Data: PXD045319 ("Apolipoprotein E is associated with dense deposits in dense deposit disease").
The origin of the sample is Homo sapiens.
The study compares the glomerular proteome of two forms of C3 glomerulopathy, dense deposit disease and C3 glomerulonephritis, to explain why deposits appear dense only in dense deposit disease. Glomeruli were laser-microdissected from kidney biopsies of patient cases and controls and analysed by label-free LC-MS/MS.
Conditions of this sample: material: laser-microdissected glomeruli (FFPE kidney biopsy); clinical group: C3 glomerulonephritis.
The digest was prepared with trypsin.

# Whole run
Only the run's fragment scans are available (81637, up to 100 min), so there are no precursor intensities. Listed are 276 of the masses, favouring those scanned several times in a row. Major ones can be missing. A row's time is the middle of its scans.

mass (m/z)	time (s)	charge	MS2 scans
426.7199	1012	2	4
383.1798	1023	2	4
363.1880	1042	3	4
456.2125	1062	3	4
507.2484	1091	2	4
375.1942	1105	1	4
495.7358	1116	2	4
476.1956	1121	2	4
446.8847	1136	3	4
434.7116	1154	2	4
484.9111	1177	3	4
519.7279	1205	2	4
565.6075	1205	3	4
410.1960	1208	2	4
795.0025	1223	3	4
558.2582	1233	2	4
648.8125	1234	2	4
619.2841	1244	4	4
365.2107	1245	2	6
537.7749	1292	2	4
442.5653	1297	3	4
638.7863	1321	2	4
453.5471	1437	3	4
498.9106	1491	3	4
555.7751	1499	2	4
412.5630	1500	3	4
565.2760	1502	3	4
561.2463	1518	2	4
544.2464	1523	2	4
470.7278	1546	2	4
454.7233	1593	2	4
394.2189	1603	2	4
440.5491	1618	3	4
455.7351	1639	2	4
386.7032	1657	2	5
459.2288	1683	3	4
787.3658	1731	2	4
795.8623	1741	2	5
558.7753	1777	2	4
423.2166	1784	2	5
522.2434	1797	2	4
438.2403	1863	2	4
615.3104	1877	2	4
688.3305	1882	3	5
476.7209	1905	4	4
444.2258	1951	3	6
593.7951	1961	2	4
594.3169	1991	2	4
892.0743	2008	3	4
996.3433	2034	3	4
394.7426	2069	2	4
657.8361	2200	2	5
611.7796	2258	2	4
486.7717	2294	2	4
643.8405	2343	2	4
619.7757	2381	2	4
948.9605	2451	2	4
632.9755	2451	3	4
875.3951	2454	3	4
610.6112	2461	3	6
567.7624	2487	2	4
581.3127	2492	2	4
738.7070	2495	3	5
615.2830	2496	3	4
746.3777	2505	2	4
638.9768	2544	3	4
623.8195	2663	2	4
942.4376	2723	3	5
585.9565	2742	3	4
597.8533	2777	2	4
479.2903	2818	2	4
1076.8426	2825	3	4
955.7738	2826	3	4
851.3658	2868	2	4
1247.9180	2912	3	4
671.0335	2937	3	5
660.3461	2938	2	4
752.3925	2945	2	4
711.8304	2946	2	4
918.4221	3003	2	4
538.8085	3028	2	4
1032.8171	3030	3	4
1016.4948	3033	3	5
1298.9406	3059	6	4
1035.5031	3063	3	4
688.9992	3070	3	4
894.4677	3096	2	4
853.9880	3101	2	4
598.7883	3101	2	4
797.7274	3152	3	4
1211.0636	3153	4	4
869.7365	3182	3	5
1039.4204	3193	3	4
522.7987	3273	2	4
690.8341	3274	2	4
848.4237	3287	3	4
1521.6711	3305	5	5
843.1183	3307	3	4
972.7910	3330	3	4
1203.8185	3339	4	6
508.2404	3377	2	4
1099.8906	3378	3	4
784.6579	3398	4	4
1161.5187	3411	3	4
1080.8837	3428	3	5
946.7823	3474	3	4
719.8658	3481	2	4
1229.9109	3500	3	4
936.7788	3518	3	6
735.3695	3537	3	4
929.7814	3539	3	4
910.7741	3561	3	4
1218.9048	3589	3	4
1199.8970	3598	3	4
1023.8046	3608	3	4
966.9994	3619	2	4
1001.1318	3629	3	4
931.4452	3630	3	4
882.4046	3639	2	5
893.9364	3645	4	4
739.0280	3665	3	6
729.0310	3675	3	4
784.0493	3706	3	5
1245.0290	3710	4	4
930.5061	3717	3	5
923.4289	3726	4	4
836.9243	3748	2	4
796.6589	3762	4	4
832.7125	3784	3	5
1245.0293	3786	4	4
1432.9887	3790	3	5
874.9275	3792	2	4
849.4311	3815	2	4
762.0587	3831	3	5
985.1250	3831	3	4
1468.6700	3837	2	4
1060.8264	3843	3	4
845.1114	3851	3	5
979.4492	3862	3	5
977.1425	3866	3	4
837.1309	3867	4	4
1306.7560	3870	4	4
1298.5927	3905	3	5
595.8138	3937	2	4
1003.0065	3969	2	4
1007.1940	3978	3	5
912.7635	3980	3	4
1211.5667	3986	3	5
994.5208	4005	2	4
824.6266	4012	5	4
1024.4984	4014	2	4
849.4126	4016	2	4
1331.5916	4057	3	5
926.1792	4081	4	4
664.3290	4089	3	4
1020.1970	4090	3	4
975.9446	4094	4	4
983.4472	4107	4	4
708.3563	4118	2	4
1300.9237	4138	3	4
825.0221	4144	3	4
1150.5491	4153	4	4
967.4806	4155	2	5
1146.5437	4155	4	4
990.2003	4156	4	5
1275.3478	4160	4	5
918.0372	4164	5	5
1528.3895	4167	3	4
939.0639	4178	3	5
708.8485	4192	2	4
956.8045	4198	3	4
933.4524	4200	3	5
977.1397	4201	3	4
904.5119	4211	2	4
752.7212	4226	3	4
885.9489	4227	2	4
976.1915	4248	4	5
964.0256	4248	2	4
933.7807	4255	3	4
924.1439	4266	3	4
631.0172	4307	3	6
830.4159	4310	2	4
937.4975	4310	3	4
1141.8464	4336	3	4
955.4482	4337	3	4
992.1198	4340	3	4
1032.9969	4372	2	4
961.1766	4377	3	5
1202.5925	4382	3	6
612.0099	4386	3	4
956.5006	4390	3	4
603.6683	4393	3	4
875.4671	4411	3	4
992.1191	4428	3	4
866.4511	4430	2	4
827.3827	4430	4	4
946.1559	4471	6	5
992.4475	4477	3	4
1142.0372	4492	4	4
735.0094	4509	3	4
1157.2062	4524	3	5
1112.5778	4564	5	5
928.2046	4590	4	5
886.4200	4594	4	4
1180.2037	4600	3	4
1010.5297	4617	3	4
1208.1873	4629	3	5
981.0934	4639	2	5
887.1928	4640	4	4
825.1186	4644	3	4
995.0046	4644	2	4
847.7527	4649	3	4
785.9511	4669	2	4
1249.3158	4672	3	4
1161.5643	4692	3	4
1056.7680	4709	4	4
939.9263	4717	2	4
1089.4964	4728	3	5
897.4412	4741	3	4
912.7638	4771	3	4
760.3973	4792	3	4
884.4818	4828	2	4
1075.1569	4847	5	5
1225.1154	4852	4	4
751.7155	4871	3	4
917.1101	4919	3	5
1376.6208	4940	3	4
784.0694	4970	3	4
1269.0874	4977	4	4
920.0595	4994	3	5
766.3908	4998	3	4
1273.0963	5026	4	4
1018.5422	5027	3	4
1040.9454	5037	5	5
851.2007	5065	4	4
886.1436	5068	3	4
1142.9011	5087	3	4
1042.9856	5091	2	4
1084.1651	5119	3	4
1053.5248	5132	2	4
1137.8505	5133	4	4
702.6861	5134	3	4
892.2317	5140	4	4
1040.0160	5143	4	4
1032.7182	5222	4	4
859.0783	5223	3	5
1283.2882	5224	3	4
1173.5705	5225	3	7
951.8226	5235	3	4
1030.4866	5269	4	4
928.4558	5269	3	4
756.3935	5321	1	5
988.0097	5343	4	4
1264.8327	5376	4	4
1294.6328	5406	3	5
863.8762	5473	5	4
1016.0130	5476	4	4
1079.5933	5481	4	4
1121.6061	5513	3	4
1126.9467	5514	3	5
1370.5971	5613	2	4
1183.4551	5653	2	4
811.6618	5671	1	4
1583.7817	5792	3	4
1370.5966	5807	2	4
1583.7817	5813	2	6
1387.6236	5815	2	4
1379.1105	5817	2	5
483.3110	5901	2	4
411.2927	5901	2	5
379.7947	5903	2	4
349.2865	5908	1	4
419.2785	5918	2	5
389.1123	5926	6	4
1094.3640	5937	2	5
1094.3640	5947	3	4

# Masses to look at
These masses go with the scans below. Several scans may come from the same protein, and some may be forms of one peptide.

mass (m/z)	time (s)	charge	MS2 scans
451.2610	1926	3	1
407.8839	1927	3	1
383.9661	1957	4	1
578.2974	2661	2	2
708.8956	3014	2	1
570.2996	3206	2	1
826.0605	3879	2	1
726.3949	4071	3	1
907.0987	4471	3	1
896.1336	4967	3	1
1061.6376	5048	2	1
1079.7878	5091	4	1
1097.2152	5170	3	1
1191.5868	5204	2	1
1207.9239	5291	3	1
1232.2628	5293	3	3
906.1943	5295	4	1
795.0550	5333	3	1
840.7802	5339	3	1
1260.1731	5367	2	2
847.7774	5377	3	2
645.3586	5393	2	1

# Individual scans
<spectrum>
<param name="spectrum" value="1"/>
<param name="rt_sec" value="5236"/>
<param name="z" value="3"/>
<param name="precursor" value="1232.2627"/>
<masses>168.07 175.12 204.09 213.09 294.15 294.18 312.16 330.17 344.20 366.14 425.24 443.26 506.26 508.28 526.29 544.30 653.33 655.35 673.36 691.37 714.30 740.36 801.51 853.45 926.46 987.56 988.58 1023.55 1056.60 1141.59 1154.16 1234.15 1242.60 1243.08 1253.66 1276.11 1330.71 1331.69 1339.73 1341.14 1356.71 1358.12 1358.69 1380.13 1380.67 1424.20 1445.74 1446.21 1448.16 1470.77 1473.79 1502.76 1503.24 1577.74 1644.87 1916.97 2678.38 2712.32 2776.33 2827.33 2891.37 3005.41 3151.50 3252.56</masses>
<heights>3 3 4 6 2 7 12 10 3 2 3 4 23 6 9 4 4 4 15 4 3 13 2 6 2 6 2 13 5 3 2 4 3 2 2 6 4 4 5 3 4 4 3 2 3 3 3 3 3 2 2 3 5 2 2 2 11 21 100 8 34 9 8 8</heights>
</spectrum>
Best hit: ETVLTFIDPEGSEVDM[+15.9949]VEEIDH[+57.0215]IGIISFPDFK
Confidence in the match: very low
Could also be: ETVLTFIDP[+15.9949]EGSEVDMVEEIDH[+57.0215]IGIISFPDFK (very low)
Same sequence; the site is what is uncertain.
Peak assignments, assuming the first: {"y2 +FK": 294.18, "y4 +PD": 506.26, "y5 +F": 653.33, "y6 +S": 740.36, "y7 +I": 853.45, "y9 +GI": 1023.55, "y11 +H[+57.0215]I": 1330.71, "y12 +D": 1445.74, "y24": 2776.33, "y25 +D": 2891.37, "y27 +FI": 3151.50, "y28 +T": 3252.56, "b3 +ETV": 330.17, "b4 +L": 443.26, "b5 +T": 544.30, "b6 +F": 691.37, "y24-CH4SO": 2712.32, "y24-NH3++": 1380.13, "y25-CH4SO": 2827.33, "b2-H2O": 213.09, "b3-H2O": 312.16, "b4-H2O": 425.24, "b5-H2O": 526.29, "b6-H2O": 673.36}

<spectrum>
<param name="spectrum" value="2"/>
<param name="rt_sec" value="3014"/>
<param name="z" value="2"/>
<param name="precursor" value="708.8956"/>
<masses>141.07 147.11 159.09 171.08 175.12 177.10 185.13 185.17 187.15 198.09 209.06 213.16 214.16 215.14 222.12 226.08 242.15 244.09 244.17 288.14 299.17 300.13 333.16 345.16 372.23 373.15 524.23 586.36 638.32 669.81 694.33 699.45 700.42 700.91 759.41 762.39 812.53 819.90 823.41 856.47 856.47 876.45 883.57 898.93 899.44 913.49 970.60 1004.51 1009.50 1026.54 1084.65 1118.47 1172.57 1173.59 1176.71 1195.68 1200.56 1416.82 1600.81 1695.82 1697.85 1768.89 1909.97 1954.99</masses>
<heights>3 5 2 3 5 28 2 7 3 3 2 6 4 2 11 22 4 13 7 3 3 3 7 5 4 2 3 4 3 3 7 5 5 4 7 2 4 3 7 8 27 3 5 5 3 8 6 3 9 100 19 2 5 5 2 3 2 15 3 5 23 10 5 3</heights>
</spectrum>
Best hit: [+57.0215]-FQNSAILTIQPK
Confidence in the match: medium
Peak assignments: {"y1 +K": 147.11, "y2 +P": 244.17, "y3 +Q": 372.23, "y5 +TI": 586.36, "y7 +IL": 812.53, "y8 +A": 883.57, "y9 +S": 970.60, "y10 +N": 1084.65, "b2 +[+57.0215]-FQ": 333.16, "y11-NH3": 1195.68, "a1": 177.10}

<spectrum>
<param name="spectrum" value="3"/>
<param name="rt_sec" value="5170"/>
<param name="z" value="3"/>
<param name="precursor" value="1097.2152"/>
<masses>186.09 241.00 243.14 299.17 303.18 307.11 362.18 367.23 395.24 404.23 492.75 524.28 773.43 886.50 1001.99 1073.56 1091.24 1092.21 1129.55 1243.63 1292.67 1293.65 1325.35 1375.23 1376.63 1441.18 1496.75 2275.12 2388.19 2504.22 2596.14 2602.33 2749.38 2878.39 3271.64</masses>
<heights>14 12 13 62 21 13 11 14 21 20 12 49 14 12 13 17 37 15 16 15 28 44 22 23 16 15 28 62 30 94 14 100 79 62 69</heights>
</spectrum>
Best hit: QGLLEFVDITATNHTNEIQ[+0.9840]DYLQQLTGAR
Confidence in the match: low
Could also be: QGLLEFVDITATNHTN[+0.9840]EIQDYLQQLTGAR (very low); QGLLEFVDITATN[+0.9840]HTNEIQDYLQQLTGAR (very low)
Same sequence; the site is what is uncertain.
Peak assignments, assuming the first: {"y3 +GAR": 303.18, "y4 +T": 404.23, "y7 +QQL": 773.43, "y11": 1293.65, "y20": 2275.12, "y21 +I": 2388.19, "y23 +VD": 2602.33, "y24 +F": 2749.38, "y25 +E": 2878.39, "b2 +QG": 186.09, "b3 +L": 299.17, "y20-NH3++": 1129.55, "b4-NH3": 395.24, "b5-NH3": 524.28, "prec-H2O+++": 1091.24, "LE internal": 243.14, "FVD internal": 362.18}

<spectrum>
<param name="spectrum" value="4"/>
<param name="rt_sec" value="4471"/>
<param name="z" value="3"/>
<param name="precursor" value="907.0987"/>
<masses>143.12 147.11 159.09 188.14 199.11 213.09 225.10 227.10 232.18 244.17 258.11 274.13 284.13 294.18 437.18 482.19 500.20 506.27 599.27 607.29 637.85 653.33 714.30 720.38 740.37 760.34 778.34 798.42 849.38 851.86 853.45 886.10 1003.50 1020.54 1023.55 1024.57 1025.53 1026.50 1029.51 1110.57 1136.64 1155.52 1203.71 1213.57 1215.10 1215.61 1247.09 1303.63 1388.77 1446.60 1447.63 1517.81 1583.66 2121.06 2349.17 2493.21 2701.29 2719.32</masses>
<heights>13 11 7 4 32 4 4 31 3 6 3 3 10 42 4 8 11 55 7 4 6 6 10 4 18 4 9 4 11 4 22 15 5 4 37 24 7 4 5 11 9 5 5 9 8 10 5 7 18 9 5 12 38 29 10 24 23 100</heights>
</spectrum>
Best hit: PEGSEVDM[+15.9949]VEEIDHIGIISFPDFK
Confidence in the match: fairly high
Could also be: PEGSEVDMVEEIDH[+15.9949]IGIISFPDFK (very low)
Same sequence; the site is what is uncertain.
Peak assignments, assuming the first: {"y1 +K": 147.11, "y2 +F": 294.18, "y4 +PD": 506.27, "y5 +F": 653.33, "y6 +S": 740.37, "y7 +I": 853.45, "y9 +GI": 1023.55, "y10 +I": 1136.64, "y17++": 1003.50, "y18 +D": 2121.06, "y19++ +V": 1110.57, "y20 +E": 2349.17, "y22 +GS": 2493.21, "y22++": 1247.09, "b2 +PE": 227.10, "b3 +G": 284.13, "b5 +SE": 500.20, "b6 +V": 599.27, "b7 +D": 714.30, "b13": 1446.60, "b14 +H": 1583.66, "b22++": 1213.57, "b5-H2O": 482.19, "a2": 199.11, "PD internal": 213.09}

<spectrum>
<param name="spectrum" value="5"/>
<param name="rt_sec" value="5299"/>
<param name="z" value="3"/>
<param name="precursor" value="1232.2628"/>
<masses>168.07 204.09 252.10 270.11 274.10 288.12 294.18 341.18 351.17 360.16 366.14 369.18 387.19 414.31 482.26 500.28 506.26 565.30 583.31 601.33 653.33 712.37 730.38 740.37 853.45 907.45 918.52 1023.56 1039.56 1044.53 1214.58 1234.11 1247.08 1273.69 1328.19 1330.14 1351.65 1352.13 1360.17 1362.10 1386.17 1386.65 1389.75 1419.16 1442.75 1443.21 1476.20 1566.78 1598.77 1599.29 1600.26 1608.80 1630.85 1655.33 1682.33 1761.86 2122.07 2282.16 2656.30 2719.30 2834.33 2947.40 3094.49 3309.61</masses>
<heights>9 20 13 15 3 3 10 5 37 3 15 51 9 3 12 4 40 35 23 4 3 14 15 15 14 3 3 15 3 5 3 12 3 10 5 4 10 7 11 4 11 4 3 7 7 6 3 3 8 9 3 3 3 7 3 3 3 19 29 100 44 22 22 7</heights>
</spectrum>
Best hit: [+57.0215]-ETVLTFIDPEGSEVDM[+15.9949]VEEIDHIGIISFPDFK
Confidence in the match: low
Could also be: E[+57.0215]TVLTFIDPEGSEVDM[+15.9949]VEEIDHIGIISFPDFK (very low); [+57.0215]-ETVLTFIDP[+15.9949]EGSEVDMVEEIDHIGIISFPDFK (very low)
Same sequence; the site is what is uncertain.
Peak assignments, assuming the first: {"y2 +FK": 294.18, "y4 +PD": 506.26, "y5 +F": 653.33, "y6 +S": 740.37, "y7 +I": 853.45, "y9 +GI": 1023.56, "y11 +HI": 1273.69, "y14 +EID": 1630.85, "y24": 2719.30, "y24++": 1360.17, "y25 +D": 2834.33, "y26 +I": 2947.40, "y27 +F": 3094.49, "b2 +[+57.0215]-ET": 288.12, "b3 +V": 387.19, "b4 +L": 500.28, "b5 +T": 601.33, "y24-NH3++": 1351.65, "b2-H2O": 270.11, "b3-H2O": 369.18, "b4-H2O": 482.26, "b5-H2O": 583.31, "b6-H2O": 730.38, "FPD internal": 360.16}

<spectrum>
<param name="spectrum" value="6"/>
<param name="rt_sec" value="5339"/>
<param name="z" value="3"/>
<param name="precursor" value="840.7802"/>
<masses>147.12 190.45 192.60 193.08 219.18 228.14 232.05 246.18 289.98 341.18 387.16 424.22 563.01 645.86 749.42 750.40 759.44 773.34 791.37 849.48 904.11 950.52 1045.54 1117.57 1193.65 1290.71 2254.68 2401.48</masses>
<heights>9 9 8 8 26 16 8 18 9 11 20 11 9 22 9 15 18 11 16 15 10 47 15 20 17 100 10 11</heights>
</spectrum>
Best hit: VDDGVASFVLNLPSGVTVLEFN[+0.9840]VK
Confidence in the match: medium
Peak assignments: {"y1 +K": 147.12, "y2 +V": 246.18, "y6": 750.40, "y7 +V": 849.48, "y8 +T": 950.52, "y11 +SGV": 1193.65, "y12 +P": 1290.71, "y12++": 645.86, "y14++ +NL": 759.44, "b4": 387.16, "b8": 791.37, "b11 +VLN": 1117.57, "b8-H2O": 773.34, "LN internal": 228.14}

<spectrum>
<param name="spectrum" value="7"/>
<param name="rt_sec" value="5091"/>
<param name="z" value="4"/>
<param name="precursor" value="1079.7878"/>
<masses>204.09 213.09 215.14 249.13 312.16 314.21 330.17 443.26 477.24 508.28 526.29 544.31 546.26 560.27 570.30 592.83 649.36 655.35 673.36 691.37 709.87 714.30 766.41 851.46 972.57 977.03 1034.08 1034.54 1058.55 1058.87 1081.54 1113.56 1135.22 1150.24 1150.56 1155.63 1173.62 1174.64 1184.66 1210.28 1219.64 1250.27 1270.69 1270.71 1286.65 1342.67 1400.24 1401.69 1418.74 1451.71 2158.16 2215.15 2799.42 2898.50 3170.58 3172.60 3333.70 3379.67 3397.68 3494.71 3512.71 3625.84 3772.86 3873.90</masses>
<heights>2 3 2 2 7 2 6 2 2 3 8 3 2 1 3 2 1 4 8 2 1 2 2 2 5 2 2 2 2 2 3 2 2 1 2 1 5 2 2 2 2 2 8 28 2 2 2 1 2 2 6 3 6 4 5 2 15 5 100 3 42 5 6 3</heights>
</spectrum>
Best hit: ETVLTFIDPEGSEVDM[+15.9949]VEEIDHIGIISFPDFK[+14.0157]IPSNPR
Confidence in the match: very low
Could also be: ETVLTFIDP[+15.9949]EGSEVDMVEEIDHIGIISFPDFK[+14.0157]IPSNPR (very low)
Same sequence; the site is what is uncertain.
Peak assignments, assuming the first: {"y5": 570.30, "y8 +FK[+14.0157]I": 972.57, "y10 +PD": 1184.66, "y10++": 592.83, "y12 +SF": 1418.74, "y12++": 709.87, "y13++ +I": 766.41, "y15++ +GI": 851.46, "y18++ +DHI": 1034.08, "y21++ +EEI": 1219.64, "y23++ +M[+15.9949]V": 1342.67, "y24 +D": 2799.42, "y24++": 1400.24, "y25 +V": 2898.50, "y30": 3397.68, "y31 +D": 3512.71, "y32 +I": 3625.84, "y33 +F": 3772.86, "y34 +T": 3873.90, "b3 +ETV": 330.17, "b4 +L": 443.26, "b5 +T": 544.31, "b6 +F": 691.37, "y30-CH4SO": 3333.70, "y30-H2O": 3379.67, "y31-H2O": 3494.71, "b2-H2O": 213.09, "b3-H2O": 312.16, "b5-H2O": 526.29, "b6-H2O": 673.36, "LT internal": 215.14, "TF internal": 249.13, "TVL internal": 314.21, "TFID internal": 477.24}

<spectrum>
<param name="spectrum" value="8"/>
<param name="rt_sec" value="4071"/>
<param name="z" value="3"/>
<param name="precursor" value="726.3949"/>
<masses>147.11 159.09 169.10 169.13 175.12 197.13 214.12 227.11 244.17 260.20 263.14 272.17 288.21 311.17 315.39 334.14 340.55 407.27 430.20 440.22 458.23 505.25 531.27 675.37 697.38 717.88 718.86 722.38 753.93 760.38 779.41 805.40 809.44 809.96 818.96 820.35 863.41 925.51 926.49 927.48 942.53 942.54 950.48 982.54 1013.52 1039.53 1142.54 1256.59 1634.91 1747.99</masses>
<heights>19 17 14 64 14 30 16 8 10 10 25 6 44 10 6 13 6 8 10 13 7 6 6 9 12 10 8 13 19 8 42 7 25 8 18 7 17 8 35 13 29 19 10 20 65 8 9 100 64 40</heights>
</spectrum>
Best hit: no reliable match

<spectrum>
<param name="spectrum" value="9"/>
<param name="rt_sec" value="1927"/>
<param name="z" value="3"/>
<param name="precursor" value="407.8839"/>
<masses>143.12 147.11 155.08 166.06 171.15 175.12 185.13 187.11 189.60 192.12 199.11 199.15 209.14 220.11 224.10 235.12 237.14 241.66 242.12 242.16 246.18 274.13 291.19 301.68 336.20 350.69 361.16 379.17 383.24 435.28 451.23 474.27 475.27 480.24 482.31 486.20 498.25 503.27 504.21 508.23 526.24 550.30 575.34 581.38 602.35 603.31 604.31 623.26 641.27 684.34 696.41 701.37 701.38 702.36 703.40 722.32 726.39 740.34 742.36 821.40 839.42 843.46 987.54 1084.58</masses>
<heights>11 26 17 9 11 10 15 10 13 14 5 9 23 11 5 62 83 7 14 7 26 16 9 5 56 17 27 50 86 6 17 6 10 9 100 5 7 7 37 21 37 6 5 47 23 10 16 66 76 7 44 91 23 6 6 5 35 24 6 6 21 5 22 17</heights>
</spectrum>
Best hit: HPGSFDVVHVK
Confidence in the match: high
Peak assignments: {"y1 +K": 147.11, "y2 +V": 246.18, "y3 +H": 383.24, "y3++": 192.12, "y4 +V": 482.31, "y4++": 241.66, "y5 +V": 581.38, "y5++": 291.19, "y6 +D": 696.41, "y9 +GSF": 987.54, "y10 +P": 1084.58, "b2 +HP": 235.12, "b4 +GS": 379.17, "b5 +F": 526.24, "b6 +D": 641.27, "b7 +V": 740.34, "b8 +V": 839.42, "b3-H2O": 274.13, "b4-H2O": 361.16, "b5-H2O": 508.23, "b6-H2O": 623.26, "b7-H2O": 722.32, "b8-H2O": 821.40, "a5": 498.25, "PG internal": 155.08, "VV-CO internal": 171.15, "VV internal": 199.15, "VH-CO internal": 209.14, "PGS-H2O internal": 224.10, "VH internal": 237.14, "PGS internal": 242.12, "VVH internal": 336.20, "VVHV internal": 435.28, "DVVH internal": 451.23, "PGSFD internal": 504.21}

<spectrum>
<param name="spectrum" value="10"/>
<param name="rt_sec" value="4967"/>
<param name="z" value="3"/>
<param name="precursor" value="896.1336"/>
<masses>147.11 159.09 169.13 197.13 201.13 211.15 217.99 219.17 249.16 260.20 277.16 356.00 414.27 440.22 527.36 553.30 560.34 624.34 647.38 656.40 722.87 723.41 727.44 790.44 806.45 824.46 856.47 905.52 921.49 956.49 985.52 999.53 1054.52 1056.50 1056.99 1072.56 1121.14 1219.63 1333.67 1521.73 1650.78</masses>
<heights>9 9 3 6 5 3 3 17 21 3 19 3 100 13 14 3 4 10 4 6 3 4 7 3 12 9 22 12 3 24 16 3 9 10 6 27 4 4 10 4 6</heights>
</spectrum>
Best hit: YLYIAVTVIESTGGFSEEAEIPGIK
Confidence in the match: high
Peak assignments: {"y1 +K": 147.11, "y2 +I": 260.20, "y4 +PG": 414.27, "y5 +I": 527.36, "y6 +E": 656.40, "y7 +A": 727.44, "y8 +E": 856.47, "y9 +E": 985.52, "y10 +S": 1072.56, "y11 +F": 1219.63, "y13 +GG": 1333.67, "y15 +ST": 1521.73, "y16 +E": 1650.78, "b2 +YL": 277.16, "b3 +Y": 440.22, "b4 +I": 553.30, "b5 +A": 624.34, "b6 +V": 723.41, "b7 +T": 824.46, "b7-H2O": 806.45, "b8-H2O": 905.52, "a2": 249.16, "VT internal": 201.13, "IP internal": 211.15}

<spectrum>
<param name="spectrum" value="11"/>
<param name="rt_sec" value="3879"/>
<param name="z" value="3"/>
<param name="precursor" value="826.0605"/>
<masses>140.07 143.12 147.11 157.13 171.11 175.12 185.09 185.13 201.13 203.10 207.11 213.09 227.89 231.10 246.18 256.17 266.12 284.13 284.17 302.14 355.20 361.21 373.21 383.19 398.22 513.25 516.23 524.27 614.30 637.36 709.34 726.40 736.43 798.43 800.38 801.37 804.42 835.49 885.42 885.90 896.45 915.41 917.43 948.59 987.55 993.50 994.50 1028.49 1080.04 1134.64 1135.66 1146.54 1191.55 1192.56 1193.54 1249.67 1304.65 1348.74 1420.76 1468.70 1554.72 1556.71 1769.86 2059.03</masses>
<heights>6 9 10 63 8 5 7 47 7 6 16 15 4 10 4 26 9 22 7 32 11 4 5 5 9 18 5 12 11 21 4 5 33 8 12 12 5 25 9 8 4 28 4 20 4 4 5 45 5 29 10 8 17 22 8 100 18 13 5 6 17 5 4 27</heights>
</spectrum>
Best hit: AIAYSSLSQ[+0.9840]SYLYIDWTDNHK
Confidence in the match: medium
Peak assignments: {"y1 +K": 147.11, "y2 +H": 284.17, "y3 +N": 398.22, "y4 +D": 513.25, "y5 +T": 614.30, "y6 +W": 800.38, "y7 +D": 915.41, "y8 +I": 1028.49, "y9 +Y": 1191.55, "y10 +L": 1304.65, "y12 +SY": 1554.72, "y14++ +SQ[+0.9840]": 885.90, "y19++": 1146.54, "b2 +AI": 185.13, "b3 +A": 256.17, "a2": 157.13}

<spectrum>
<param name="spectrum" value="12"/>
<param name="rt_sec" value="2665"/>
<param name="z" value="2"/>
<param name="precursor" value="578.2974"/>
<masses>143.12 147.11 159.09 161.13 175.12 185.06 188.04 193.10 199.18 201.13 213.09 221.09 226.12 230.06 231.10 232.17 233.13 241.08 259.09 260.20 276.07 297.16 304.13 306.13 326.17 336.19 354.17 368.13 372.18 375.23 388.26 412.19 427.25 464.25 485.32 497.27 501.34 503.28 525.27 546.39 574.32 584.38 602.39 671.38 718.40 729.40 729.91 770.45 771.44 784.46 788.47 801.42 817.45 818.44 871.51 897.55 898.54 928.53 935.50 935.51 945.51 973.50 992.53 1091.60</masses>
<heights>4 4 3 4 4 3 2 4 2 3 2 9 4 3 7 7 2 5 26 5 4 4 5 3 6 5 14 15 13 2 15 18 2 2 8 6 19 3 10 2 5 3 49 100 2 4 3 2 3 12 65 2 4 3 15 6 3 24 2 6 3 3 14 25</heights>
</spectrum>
Best hit: YGM[+15.9949]WTIK[+42.0106]AK
Confidence in the match: fairly high
Peak assignments: {"y1 +K": 147.11, "y3 +K[+42.0106]A": 388.26, "y4 +I": 501.34, "y5 +T": 602.39, "y6 +W": 788.47, "y7 +M[+15.9949]": 935.50, "y8 +G": 992.53, "b2 +YG": 221.09, "b3 +M[+15.9949]": 368.13, "y2-NH3": 201.13, "y5-H2O": 584.38, "y6-H2O": 770.45, "y6-NH3": 771.44, "y7-CH4SO": 871.51, "y8-CH4SO": 928.53, "b3-CH4SO": 304.13, "a2": 193.10, "K(ac) immonium": 143.12, "W immonium": 159.09}

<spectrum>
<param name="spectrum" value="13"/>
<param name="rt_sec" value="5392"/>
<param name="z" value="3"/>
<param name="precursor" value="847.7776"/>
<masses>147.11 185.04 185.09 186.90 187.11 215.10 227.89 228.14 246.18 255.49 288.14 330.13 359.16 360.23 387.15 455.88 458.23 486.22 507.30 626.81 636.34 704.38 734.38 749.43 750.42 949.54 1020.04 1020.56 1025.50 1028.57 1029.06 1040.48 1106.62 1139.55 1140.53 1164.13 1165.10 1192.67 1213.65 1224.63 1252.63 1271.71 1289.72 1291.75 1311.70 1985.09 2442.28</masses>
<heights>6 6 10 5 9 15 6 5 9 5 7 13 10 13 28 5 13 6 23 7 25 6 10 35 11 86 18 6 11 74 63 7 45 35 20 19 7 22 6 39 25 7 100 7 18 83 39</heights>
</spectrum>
Best hit: no confident match

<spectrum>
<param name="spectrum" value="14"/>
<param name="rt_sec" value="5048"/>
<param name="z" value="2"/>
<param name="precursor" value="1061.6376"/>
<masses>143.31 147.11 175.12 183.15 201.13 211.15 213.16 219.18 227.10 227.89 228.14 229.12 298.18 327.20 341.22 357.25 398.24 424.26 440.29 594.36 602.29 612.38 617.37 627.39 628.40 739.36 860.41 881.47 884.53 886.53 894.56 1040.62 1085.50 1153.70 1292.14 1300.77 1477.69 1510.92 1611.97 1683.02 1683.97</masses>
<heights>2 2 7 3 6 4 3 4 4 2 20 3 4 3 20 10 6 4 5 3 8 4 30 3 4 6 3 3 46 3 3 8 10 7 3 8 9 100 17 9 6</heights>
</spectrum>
Best hit: LNLVATPLFLK[+27.9949]PGIPYPIK
Confidence in the match: fairly high
Peak assignments: {"y1 +K": 147.11, "y3 +PI": 357.25, "y5 +PY": 617.37, "y8 +PGI": 884.53, "y9 +K[+27.9949]": 1040.62, "y10 +L": 1153.70, "y11 +F": 1300.77, "y13 +PL": 1510.92, "y14 +T": 1611.97, "y15 +A": 1683.02, "b2 +LN": 228.14, "b3 +L": 341.22, "b4 +V": 440.29, "b6 +AT": 612.38, "b6-H2O": 594.36, "PL-CO internal": 183.15, "PL internal": 211.15, "LV internal": 213.16, "NLV internal": 327.20, "NLVA internal": 398.24, "LK[+27.9949]PG internal": 424.26, "PLFLK[+27.9949] internal": 627.39}

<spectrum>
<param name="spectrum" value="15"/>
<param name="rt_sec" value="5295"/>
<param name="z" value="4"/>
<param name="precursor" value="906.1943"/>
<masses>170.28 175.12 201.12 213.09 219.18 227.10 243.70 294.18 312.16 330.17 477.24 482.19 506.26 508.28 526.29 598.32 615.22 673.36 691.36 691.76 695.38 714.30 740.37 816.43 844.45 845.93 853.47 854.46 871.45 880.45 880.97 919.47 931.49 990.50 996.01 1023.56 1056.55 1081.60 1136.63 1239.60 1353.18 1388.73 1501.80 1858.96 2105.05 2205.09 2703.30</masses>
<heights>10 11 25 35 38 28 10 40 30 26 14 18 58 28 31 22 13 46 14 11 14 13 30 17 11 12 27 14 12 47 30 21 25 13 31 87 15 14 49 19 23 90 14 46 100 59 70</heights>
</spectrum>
Compared with scan 4, this peptide measures about 902.47 Da heavier. The peaks in common include scan 4's y2, y4, y6, y9 and y10.
Best hit: ETVLTFIDPEGSEVDMVEEIDHIGIISFPDFK
Confidence in the match: fairly high
Peak assignments: {"y2 +FK": 294.18, "y4 +PD": 506.26, "y6 +SF": 740.37, "y9 +GII": 1023.56, "y10 +I": 1136.63, "y12 +DH": 1388.73, "y13 +I": 1501.80, "y15++ +EE": 880.45, "y16 +V": 1858.96, "y18 +DM": 2105.05, "y24": 2703.30, "b3 +ETV": 330.17, "b6 +LTF": 691.36, "b8 +ID": 919.47, "y15-H2O++": 871.45, "b2-H2O": 213.09, "b3-H2O": 312.16, "b5-H2O": 526.29, "b6-H2O": 673.36, "TV internal": 201.12, "PE internal": 227.10, "TFID internal": 477.24}

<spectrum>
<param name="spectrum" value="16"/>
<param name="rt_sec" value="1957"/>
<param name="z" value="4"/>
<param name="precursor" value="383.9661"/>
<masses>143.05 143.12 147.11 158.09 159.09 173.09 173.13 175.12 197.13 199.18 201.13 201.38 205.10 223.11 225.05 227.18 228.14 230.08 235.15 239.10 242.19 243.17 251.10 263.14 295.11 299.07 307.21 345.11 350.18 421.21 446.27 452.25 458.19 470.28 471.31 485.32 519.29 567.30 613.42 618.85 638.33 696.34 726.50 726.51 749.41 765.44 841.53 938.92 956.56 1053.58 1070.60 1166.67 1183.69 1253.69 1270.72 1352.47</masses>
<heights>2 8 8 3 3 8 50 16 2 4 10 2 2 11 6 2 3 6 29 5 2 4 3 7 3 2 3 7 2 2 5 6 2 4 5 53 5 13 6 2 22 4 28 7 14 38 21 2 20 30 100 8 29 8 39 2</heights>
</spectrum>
Best hit: VYSLNDDLKPAK[+14.0157]R
Confidence in the match: fairly high
Peak assignments: {"y1 +R": 175.12, "y4 +PAK[+14.0157]": 485.32, "y4++": 243.17, "y5 +K": 613.42, "y5++": 307.21, "y6 +L": 726.50, "y7 +D": 841.53, "y8 +D": 956.56, "y9 +N": 1070.60, "y10 +L": 1183.69, "y11 +S": 1270.72, "b2 +VY": 263.14, "b3 +S": 350.18, "y1-NH3": 158.09, "y8-NH3++": 470.28, "y9-NH3": 1053.58, "y10-NH3": 1166.67, "y11-NH3": 1253.69, "a2": 235.15, "SL-CO internal": 173.13, "SL internal": 201.13, "YS-CO internal": 223.11, "LN internal": 228.14, "ND internal": 230.08, "LK internal": 242.19, "YS internal": 251.10, "NDD internal": 345.11, "LNDD internal": 458.19}

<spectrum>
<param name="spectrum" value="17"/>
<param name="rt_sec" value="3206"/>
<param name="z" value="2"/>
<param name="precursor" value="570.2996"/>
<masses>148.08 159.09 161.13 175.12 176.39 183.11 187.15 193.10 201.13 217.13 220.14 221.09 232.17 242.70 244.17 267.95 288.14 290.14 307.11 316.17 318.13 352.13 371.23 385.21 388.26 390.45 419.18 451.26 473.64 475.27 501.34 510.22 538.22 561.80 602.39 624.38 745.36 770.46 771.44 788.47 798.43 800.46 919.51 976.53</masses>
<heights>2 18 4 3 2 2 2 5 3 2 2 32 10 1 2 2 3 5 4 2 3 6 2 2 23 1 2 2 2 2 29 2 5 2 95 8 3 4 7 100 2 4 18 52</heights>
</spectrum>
Best hit: YGMWTIK[+42.0106]AK
Confidence in the match: low
Could also be: YGMWTIKAK[+42.0106] (low)
Same sequence; the site is what is uncertain.
Peak assignments, assuming the first: {"y3 +K[+42.0106]AK": 388.26, "y4 +I": 501.34, "y5 +T": 602.39, "y6 +W": 788.47, "y7 +M": 919.51, "y8 +G": 976.53, "b2 +YG": 221.09, "b3 +M": 352.13, "b4 +W": 538.22, "y2-NH3": 201.13, "y3-NH3": 371.23, "y6-H2O": 770.46, "y6-NH3": 771.44, "y7-H2O++": 451.26, "a2": 193.10, "a4": 510.22, "WT internal": 288.14, "MW-CO internal": 290.14, "MW internal": 318.13, "MWT internal": 419.18, "W immonium": 159.09}

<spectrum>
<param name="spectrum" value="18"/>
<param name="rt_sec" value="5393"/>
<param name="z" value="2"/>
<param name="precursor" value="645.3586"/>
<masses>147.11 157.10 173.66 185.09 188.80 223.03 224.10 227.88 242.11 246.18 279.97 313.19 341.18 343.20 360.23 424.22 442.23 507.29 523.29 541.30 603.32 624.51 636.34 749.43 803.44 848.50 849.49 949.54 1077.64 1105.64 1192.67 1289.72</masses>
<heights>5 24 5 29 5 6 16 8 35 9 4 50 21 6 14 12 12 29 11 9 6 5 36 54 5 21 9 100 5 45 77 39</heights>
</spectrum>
Best hit: PSGVTVLEFNVK
Confidence in the match: high
Peak assignments: {"y1 +K": 147.11, "y2 +V": 246.18, "y3 +N": 360.23, "y4 +F": 507.29, "y5 +E": 636.34, "y6 +L": 749.43, "y7 +V": 848.50, "y8 +T": 949.54, "y10 +GV": 1105.64, "y11 +S": 1192.67, "b2 +PS": 185.09, "b3 +G": 242.11, "b4 +V": 341.18, "b5 +T": 442.23, "b6 +V": 541.30, "y3-NH3": 343.20, "b3-H2O": 224.10, "b5-H2O": 424.22, "b6-H2O": 523.29, "a2": 157.10, "a4": 313.19, "prec": 1289.72}

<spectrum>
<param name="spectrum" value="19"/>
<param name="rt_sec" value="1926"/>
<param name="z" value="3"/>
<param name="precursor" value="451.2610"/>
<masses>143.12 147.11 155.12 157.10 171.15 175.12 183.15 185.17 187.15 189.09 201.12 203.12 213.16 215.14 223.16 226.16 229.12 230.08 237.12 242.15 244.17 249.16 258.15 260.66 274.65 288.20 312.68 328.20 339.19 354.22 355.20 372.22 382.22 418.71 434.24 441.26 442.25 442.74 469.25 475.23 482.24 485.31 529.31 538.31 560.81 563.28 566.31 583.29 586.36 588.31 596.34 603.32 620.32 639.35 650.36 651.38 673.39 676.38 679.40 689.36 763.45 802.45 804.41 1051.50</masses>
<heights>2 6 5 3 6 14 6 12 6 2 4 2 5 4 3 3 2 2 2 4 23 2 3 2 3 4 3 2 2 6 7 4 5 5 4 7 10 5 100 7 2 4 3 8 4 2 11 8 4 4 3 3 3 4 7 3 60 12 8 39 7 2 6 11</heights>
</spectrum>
Best hit: [+57.0215]-RPASPISTIQPK
Confidence in the match: medium
Peak assignments: {"y1 +K": 147.11, "y2 +P": 244.17, "y3 +Q": 372.22, "y4 +I": 485.31, "y5 +T": 586.36, "y6 +S": 673.39, "b3 +[+57.0215]-RPA": 382.22, "b4 +S": 469.25, "b5 +P": 566.31, "b6 +I": 679.40, "b8++ +ST": 434.24, "y2-H2O": 226.16, "y3-H2O": 354.22, "y3-NH3": 355.20, "y6-H2O++": 328.20, "y11-H2O++": 560.81, "b5-H2O++": 274.65, "a4": 441.26, "a5": 538.31, "TI-CO internal": 187.15, "ST internal": 189.09, "IS internal": 201.12, "TI internal": 215.14, "IQ internal": 242.15}

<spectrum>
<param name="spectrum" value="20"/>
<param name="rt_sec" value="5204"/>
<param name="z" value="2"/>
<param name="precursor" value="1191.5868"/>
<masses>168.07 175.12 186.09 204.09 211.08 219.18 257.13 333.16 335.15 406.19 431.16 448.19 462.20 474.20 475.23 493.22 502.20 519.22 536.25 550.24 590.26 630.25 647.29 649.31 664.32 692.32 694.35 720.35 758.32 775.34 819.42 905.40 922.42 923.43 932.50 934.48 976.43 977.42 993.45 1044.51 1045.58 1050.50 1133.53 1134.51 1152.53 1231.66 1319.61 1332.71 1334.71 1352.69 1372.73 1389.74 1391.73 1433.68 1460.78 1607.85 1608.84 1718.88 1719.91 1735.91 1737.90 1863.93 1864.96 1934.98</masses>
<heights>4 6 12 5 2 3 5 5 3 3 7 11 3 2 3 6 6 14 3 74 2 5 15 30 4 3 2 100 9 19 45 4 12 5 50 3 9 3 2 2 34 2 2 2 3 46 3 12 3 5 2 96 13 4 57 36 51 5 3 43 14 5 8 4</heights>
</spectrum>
Best hit: ANFDAQQFAGTWLLVAVGSAC[+57.0215]R
Confidence in the match: high
Peak assignments: {"y1 +R": 175.12, "y2 +C[+57.0215]": 335.15, "y3 +A": 406.19, "y4 +S": 493.22, "y5 +G": 550.24, "y6 +V": 649.31, "y7 +A": 720.35, "y8 +V": 819.42, "y9 +L": 932.50, "y10 +L": 1045.58, "y11 +W": 1231.66, "y12 +T": 1332.71, "y13 +G": 1389.74, "y14 +A": 1460.78, "y15 +F": 1607.85, "y16 +Q": 1735.91, "y18 +AQ": 1934.98, "b2 +AN": 186.09, "b3 +F": 333.16, "b4 +D": 448.19, "b5 +A": 519.22, "b6 +Q": 647.29, "b7 +Q": 775.34, "b8 +F": 922.42, "b9 +A": 993.45, "y13-NH3": 1372.73, "y16-NH3": 1718.88, "b4-NH3": 431.16, "b5-NH3": 502.20, "b6-NH3": 630.25, "b7-NH3": 758.32, "b8-NH3": 905.40, "b9-NH3": 976.43, "b13-NH3": 1433.68, "QQ internal": 257.13, "FDAQ internal": 462.20, "AQQF internal": 475.23}

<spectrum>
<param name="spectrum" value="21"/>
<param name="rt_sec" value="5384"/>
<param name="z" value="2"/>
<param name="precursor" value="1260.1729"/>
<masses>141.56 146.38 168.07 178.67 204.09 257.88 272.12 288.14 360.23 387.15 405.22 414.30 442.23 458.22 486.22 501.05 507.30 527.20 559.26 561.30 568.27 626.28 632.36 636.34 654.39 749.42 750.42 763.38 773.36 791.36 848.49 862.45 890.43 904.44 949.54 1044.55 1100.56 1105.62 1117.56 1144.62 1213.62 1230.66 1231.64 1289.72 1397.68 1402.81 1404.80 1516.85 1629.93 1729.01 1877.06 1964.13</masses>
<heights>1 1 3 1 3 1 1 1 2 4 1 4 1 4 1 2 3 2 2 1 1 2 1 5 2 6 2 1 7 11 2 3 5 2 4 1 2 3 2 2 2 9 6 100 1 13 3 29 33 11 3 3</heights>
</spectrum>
Against scan 18, the neutral mass is about 1229.63 Da heavier. Recurring here: that scan's y3, y4, y5, y6, y7, y8 and y10.
Best hit: VDDGVASFVLNLPSGVTVLEFNVK
Confidence in the match: high
Peak assignments: {"y3 +NVK": 360.23, "y4 +F": 507.30, "y5 +E": 636.34, "y6 +L": 749.42, "y7 +V": 848.49, "y8 +T": 949.54, "y10 +GV": 1105.62, "y12 +PS": 1289.72, "y13 +L": 1402.81, "y14 +N": 1516.85, "y15 +L": 1629.93, "y16 +V": 1729.01, "b4": 387.15, "b5 +V": 486.22, "b8 +ASF": 791.36, "b9 +V": 890.43, "b11 +LN": 1117.56, "y14-NH3++": 750.42, "y22-NH3++": 1144.62, "b7-H2O": 626.28, "b8-H2O": 773.36, "b12-NH3": 1213.62, "DGV internal": 272.12, "VASF internal": 405.22, "PSGVT internal": 442.23}

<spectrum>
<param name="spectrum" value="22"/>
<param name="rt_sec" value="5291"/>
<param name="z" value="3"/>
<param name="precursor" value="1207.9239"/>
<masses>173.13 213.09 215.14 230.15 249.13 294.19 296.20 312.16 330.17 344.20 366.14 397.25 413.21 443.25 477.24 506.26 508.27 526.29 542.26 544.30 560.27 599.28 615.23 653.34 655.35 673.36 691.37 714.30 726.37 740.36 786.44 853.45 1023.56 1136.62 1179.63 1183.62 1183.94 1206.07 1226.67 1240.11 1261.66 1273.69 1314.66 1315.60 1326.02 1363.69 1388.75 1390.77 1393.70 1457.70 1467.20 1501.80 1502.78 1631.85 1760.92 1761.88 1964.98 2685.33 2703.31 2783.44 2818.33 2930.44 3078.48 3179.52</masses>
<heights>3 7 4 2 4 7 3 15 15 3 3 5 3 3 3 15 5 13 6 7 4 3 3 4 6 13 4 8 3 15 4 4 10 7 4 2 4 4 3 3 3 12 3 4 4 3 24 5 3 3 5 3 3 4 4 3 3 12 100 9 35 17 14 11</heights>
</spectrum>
Same neutral mass as scan 15, in a different charge state and at about the same time. The peaks in common include that scan's y2, y4, y6, y9, y10, y12, y13 and y24.
Best hit: ETVLTFIDPEGSEVDMVEEIDHIGIISFPDFK
Confidence in the match: high
Peak assignments: {"y2 +FK": 294.19, "y4 +PD": 506.26, "y5 +F": 653.34, "y6 +S": 740.36, "y7 +I": 853.45, "y9 +GI": 1023.56, "y10 +I": 1136.62, "y11 +H": 1273.69, "y12 +D": 1388.75, "y13 +I": 1501.80, "y24": 2703.31, "y25 +D": 2818.33, "y27 +FI": 3078.48, "y28 +T": 3179.52, "b3 +ETV": 330.17, "b4 +L": 443.25, "b5 +T": 544.30, "b6 +F": 691.37, "y24-H2O": 2685.33, "y26-NH3++": 1457.70, "b2-H2O": 213.09, "b3-H2O": 312.16, "b5-H2O": 526.29, "b6-H2O": 673.36, "b7-H2O": 786.44, "LT internal": 215.14, "TF internal": 249.13, "TFID internal": 477.24, "PEGSEV internal": 599.28}

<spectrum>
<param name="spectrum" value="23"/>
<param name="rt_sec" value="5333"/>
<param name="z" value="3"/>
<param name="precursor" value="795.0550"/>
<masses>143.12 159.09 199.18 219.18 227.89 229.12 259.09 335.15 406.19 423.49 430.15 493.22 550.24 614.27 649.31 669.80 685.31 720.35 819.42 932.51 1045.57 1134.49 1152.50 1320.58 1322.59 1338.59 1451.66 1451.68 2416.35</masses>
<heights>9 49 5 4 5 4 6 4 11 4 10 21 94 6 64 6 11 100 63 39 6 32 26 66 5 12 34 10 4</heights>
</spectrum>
Compared with scan 20, the neutral mass is about 0.98 Da heavier. The peaks in common include scan 20's y3, y4, y5, y6, y7, y8, y9 and y10.
Best hit: AN[+0.9840]FDAQQFAGTWLLVAVGSAC[+57.0215]R
Confidence in the match: low
Could also be: ANFDAQ[+0.9840]QFAGTWLLVAVGSAC[+57.0215]R (very low); ANFDAQQ[+0.9840]FAGTWLLVAVGSAC[+57.0215]R (very low)
Same sequence; the site is what is uncertain.
Peak assignments, assuming the first: {"y2 +C[+57.0215]R": 335.15, "y3 +A": 406.19, "y4 +S": 493.22, "y5 +G": 550.24, "y6 +V": 649.31, "y7 +A": 720.35, "y8 +V": 819.42, "y9 +L": 932.51, "y10 +L": 1045.57, "b11": 1152.50, "b12 +W": 1338.59, "b13 +L": 1451.66, "b11-H2O": 1134.49, "b12-H2O": 1320.58, "W immonium": 159.09}

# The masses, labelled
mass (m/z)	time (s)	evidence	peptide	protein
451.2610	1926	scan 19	[+57.0215]-RPASPISTIQPK (uncertain)	C8G, if the peptide is right
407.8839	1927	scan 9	HPGSFDVVHVK	RPS4X (or a close relative)
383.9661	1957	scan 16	VYSLNDDLKPAK[+14.0157]R	C5
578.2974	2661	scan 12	YGM[+15.9949]WTIK[+42.0106]AK	C5
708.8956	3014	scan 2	[+57.0215]-FQNSAILTIQPK (uncertain)	C5, if the peptide is right
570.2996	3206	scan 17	YGMWTIK[+42.0106]AK (site uncertain)	C5
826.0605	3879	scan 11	AIAYSSLSQ[+0.9840]SYLYIDWTDNHK (uncertain)	C5, if the peptide is right
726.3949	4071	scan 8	unassigned	-
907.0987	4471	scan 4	PEGSEVDM[+15.9949]VEEIDHIGIISFPDFK (site uncertain)	C5
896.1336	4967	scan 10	YLYIAVTVIESTGGFSEEAEIPGIK	C5
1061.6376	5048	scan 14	LNLVATPLFLK[+27.9949]PGIPYPIK	C5
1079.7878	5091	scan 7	ETVLTFIDPEGSEVDM[+15.9949]VEEIDHIGIISFPDFK[+14.0157]IPSNPR (only a guess)	C5, if the peptide is right
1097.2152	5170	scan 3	QGLLEFVDITATNHTNEIQ[+0.9840]DYLQQLTGAR (site uncertain)	GLRX
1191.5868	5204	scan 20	ANFDAQQFAGTWLLVAVGSAC[+57.0215]R	C8G
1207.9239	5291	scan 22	ETVLTFIDPEGSEVDMVEEIDHIGIISFPDFK	C5
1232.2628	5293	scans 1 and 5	[+57.0215]-ETVLTFIDPEGSEVDM[+15.9949]VEEIDHIGIISFPDFK (only a guess)	C5, if the peptide is right
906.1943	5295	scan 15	ETVLTFIDPEGSEVDMVEEIDHIGIISFPDFK	C5
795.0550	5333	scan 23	AN[+0.9840]FDAQQFAGTWLLVAVGSAC[+57.0215]R (site uncertain)	C8G
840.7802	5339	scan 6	VDDGVASFVLNLPSGVTVLEFN[+0.9840]VK (uncertain)	C5, if the peptide is right
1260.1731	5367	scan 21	VDDGVASFVLNLPSGVTVLEFNVK	C5
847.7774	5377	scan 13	unassigned	-
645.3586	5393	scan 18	PSGVTVLEFNVK	C5

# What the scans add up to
- Scans 4, 10, 12, 14, 15, 16, 17, 18, 21 and 22: 8 peptides of Complement C5 (C5, P01031). These scans cover residues 145-189, 196-204, 322-346, 354-372 and 413-436 of its 1676 residues. Scans 1, 2, 5, 6, 7 and 11 may belong here too.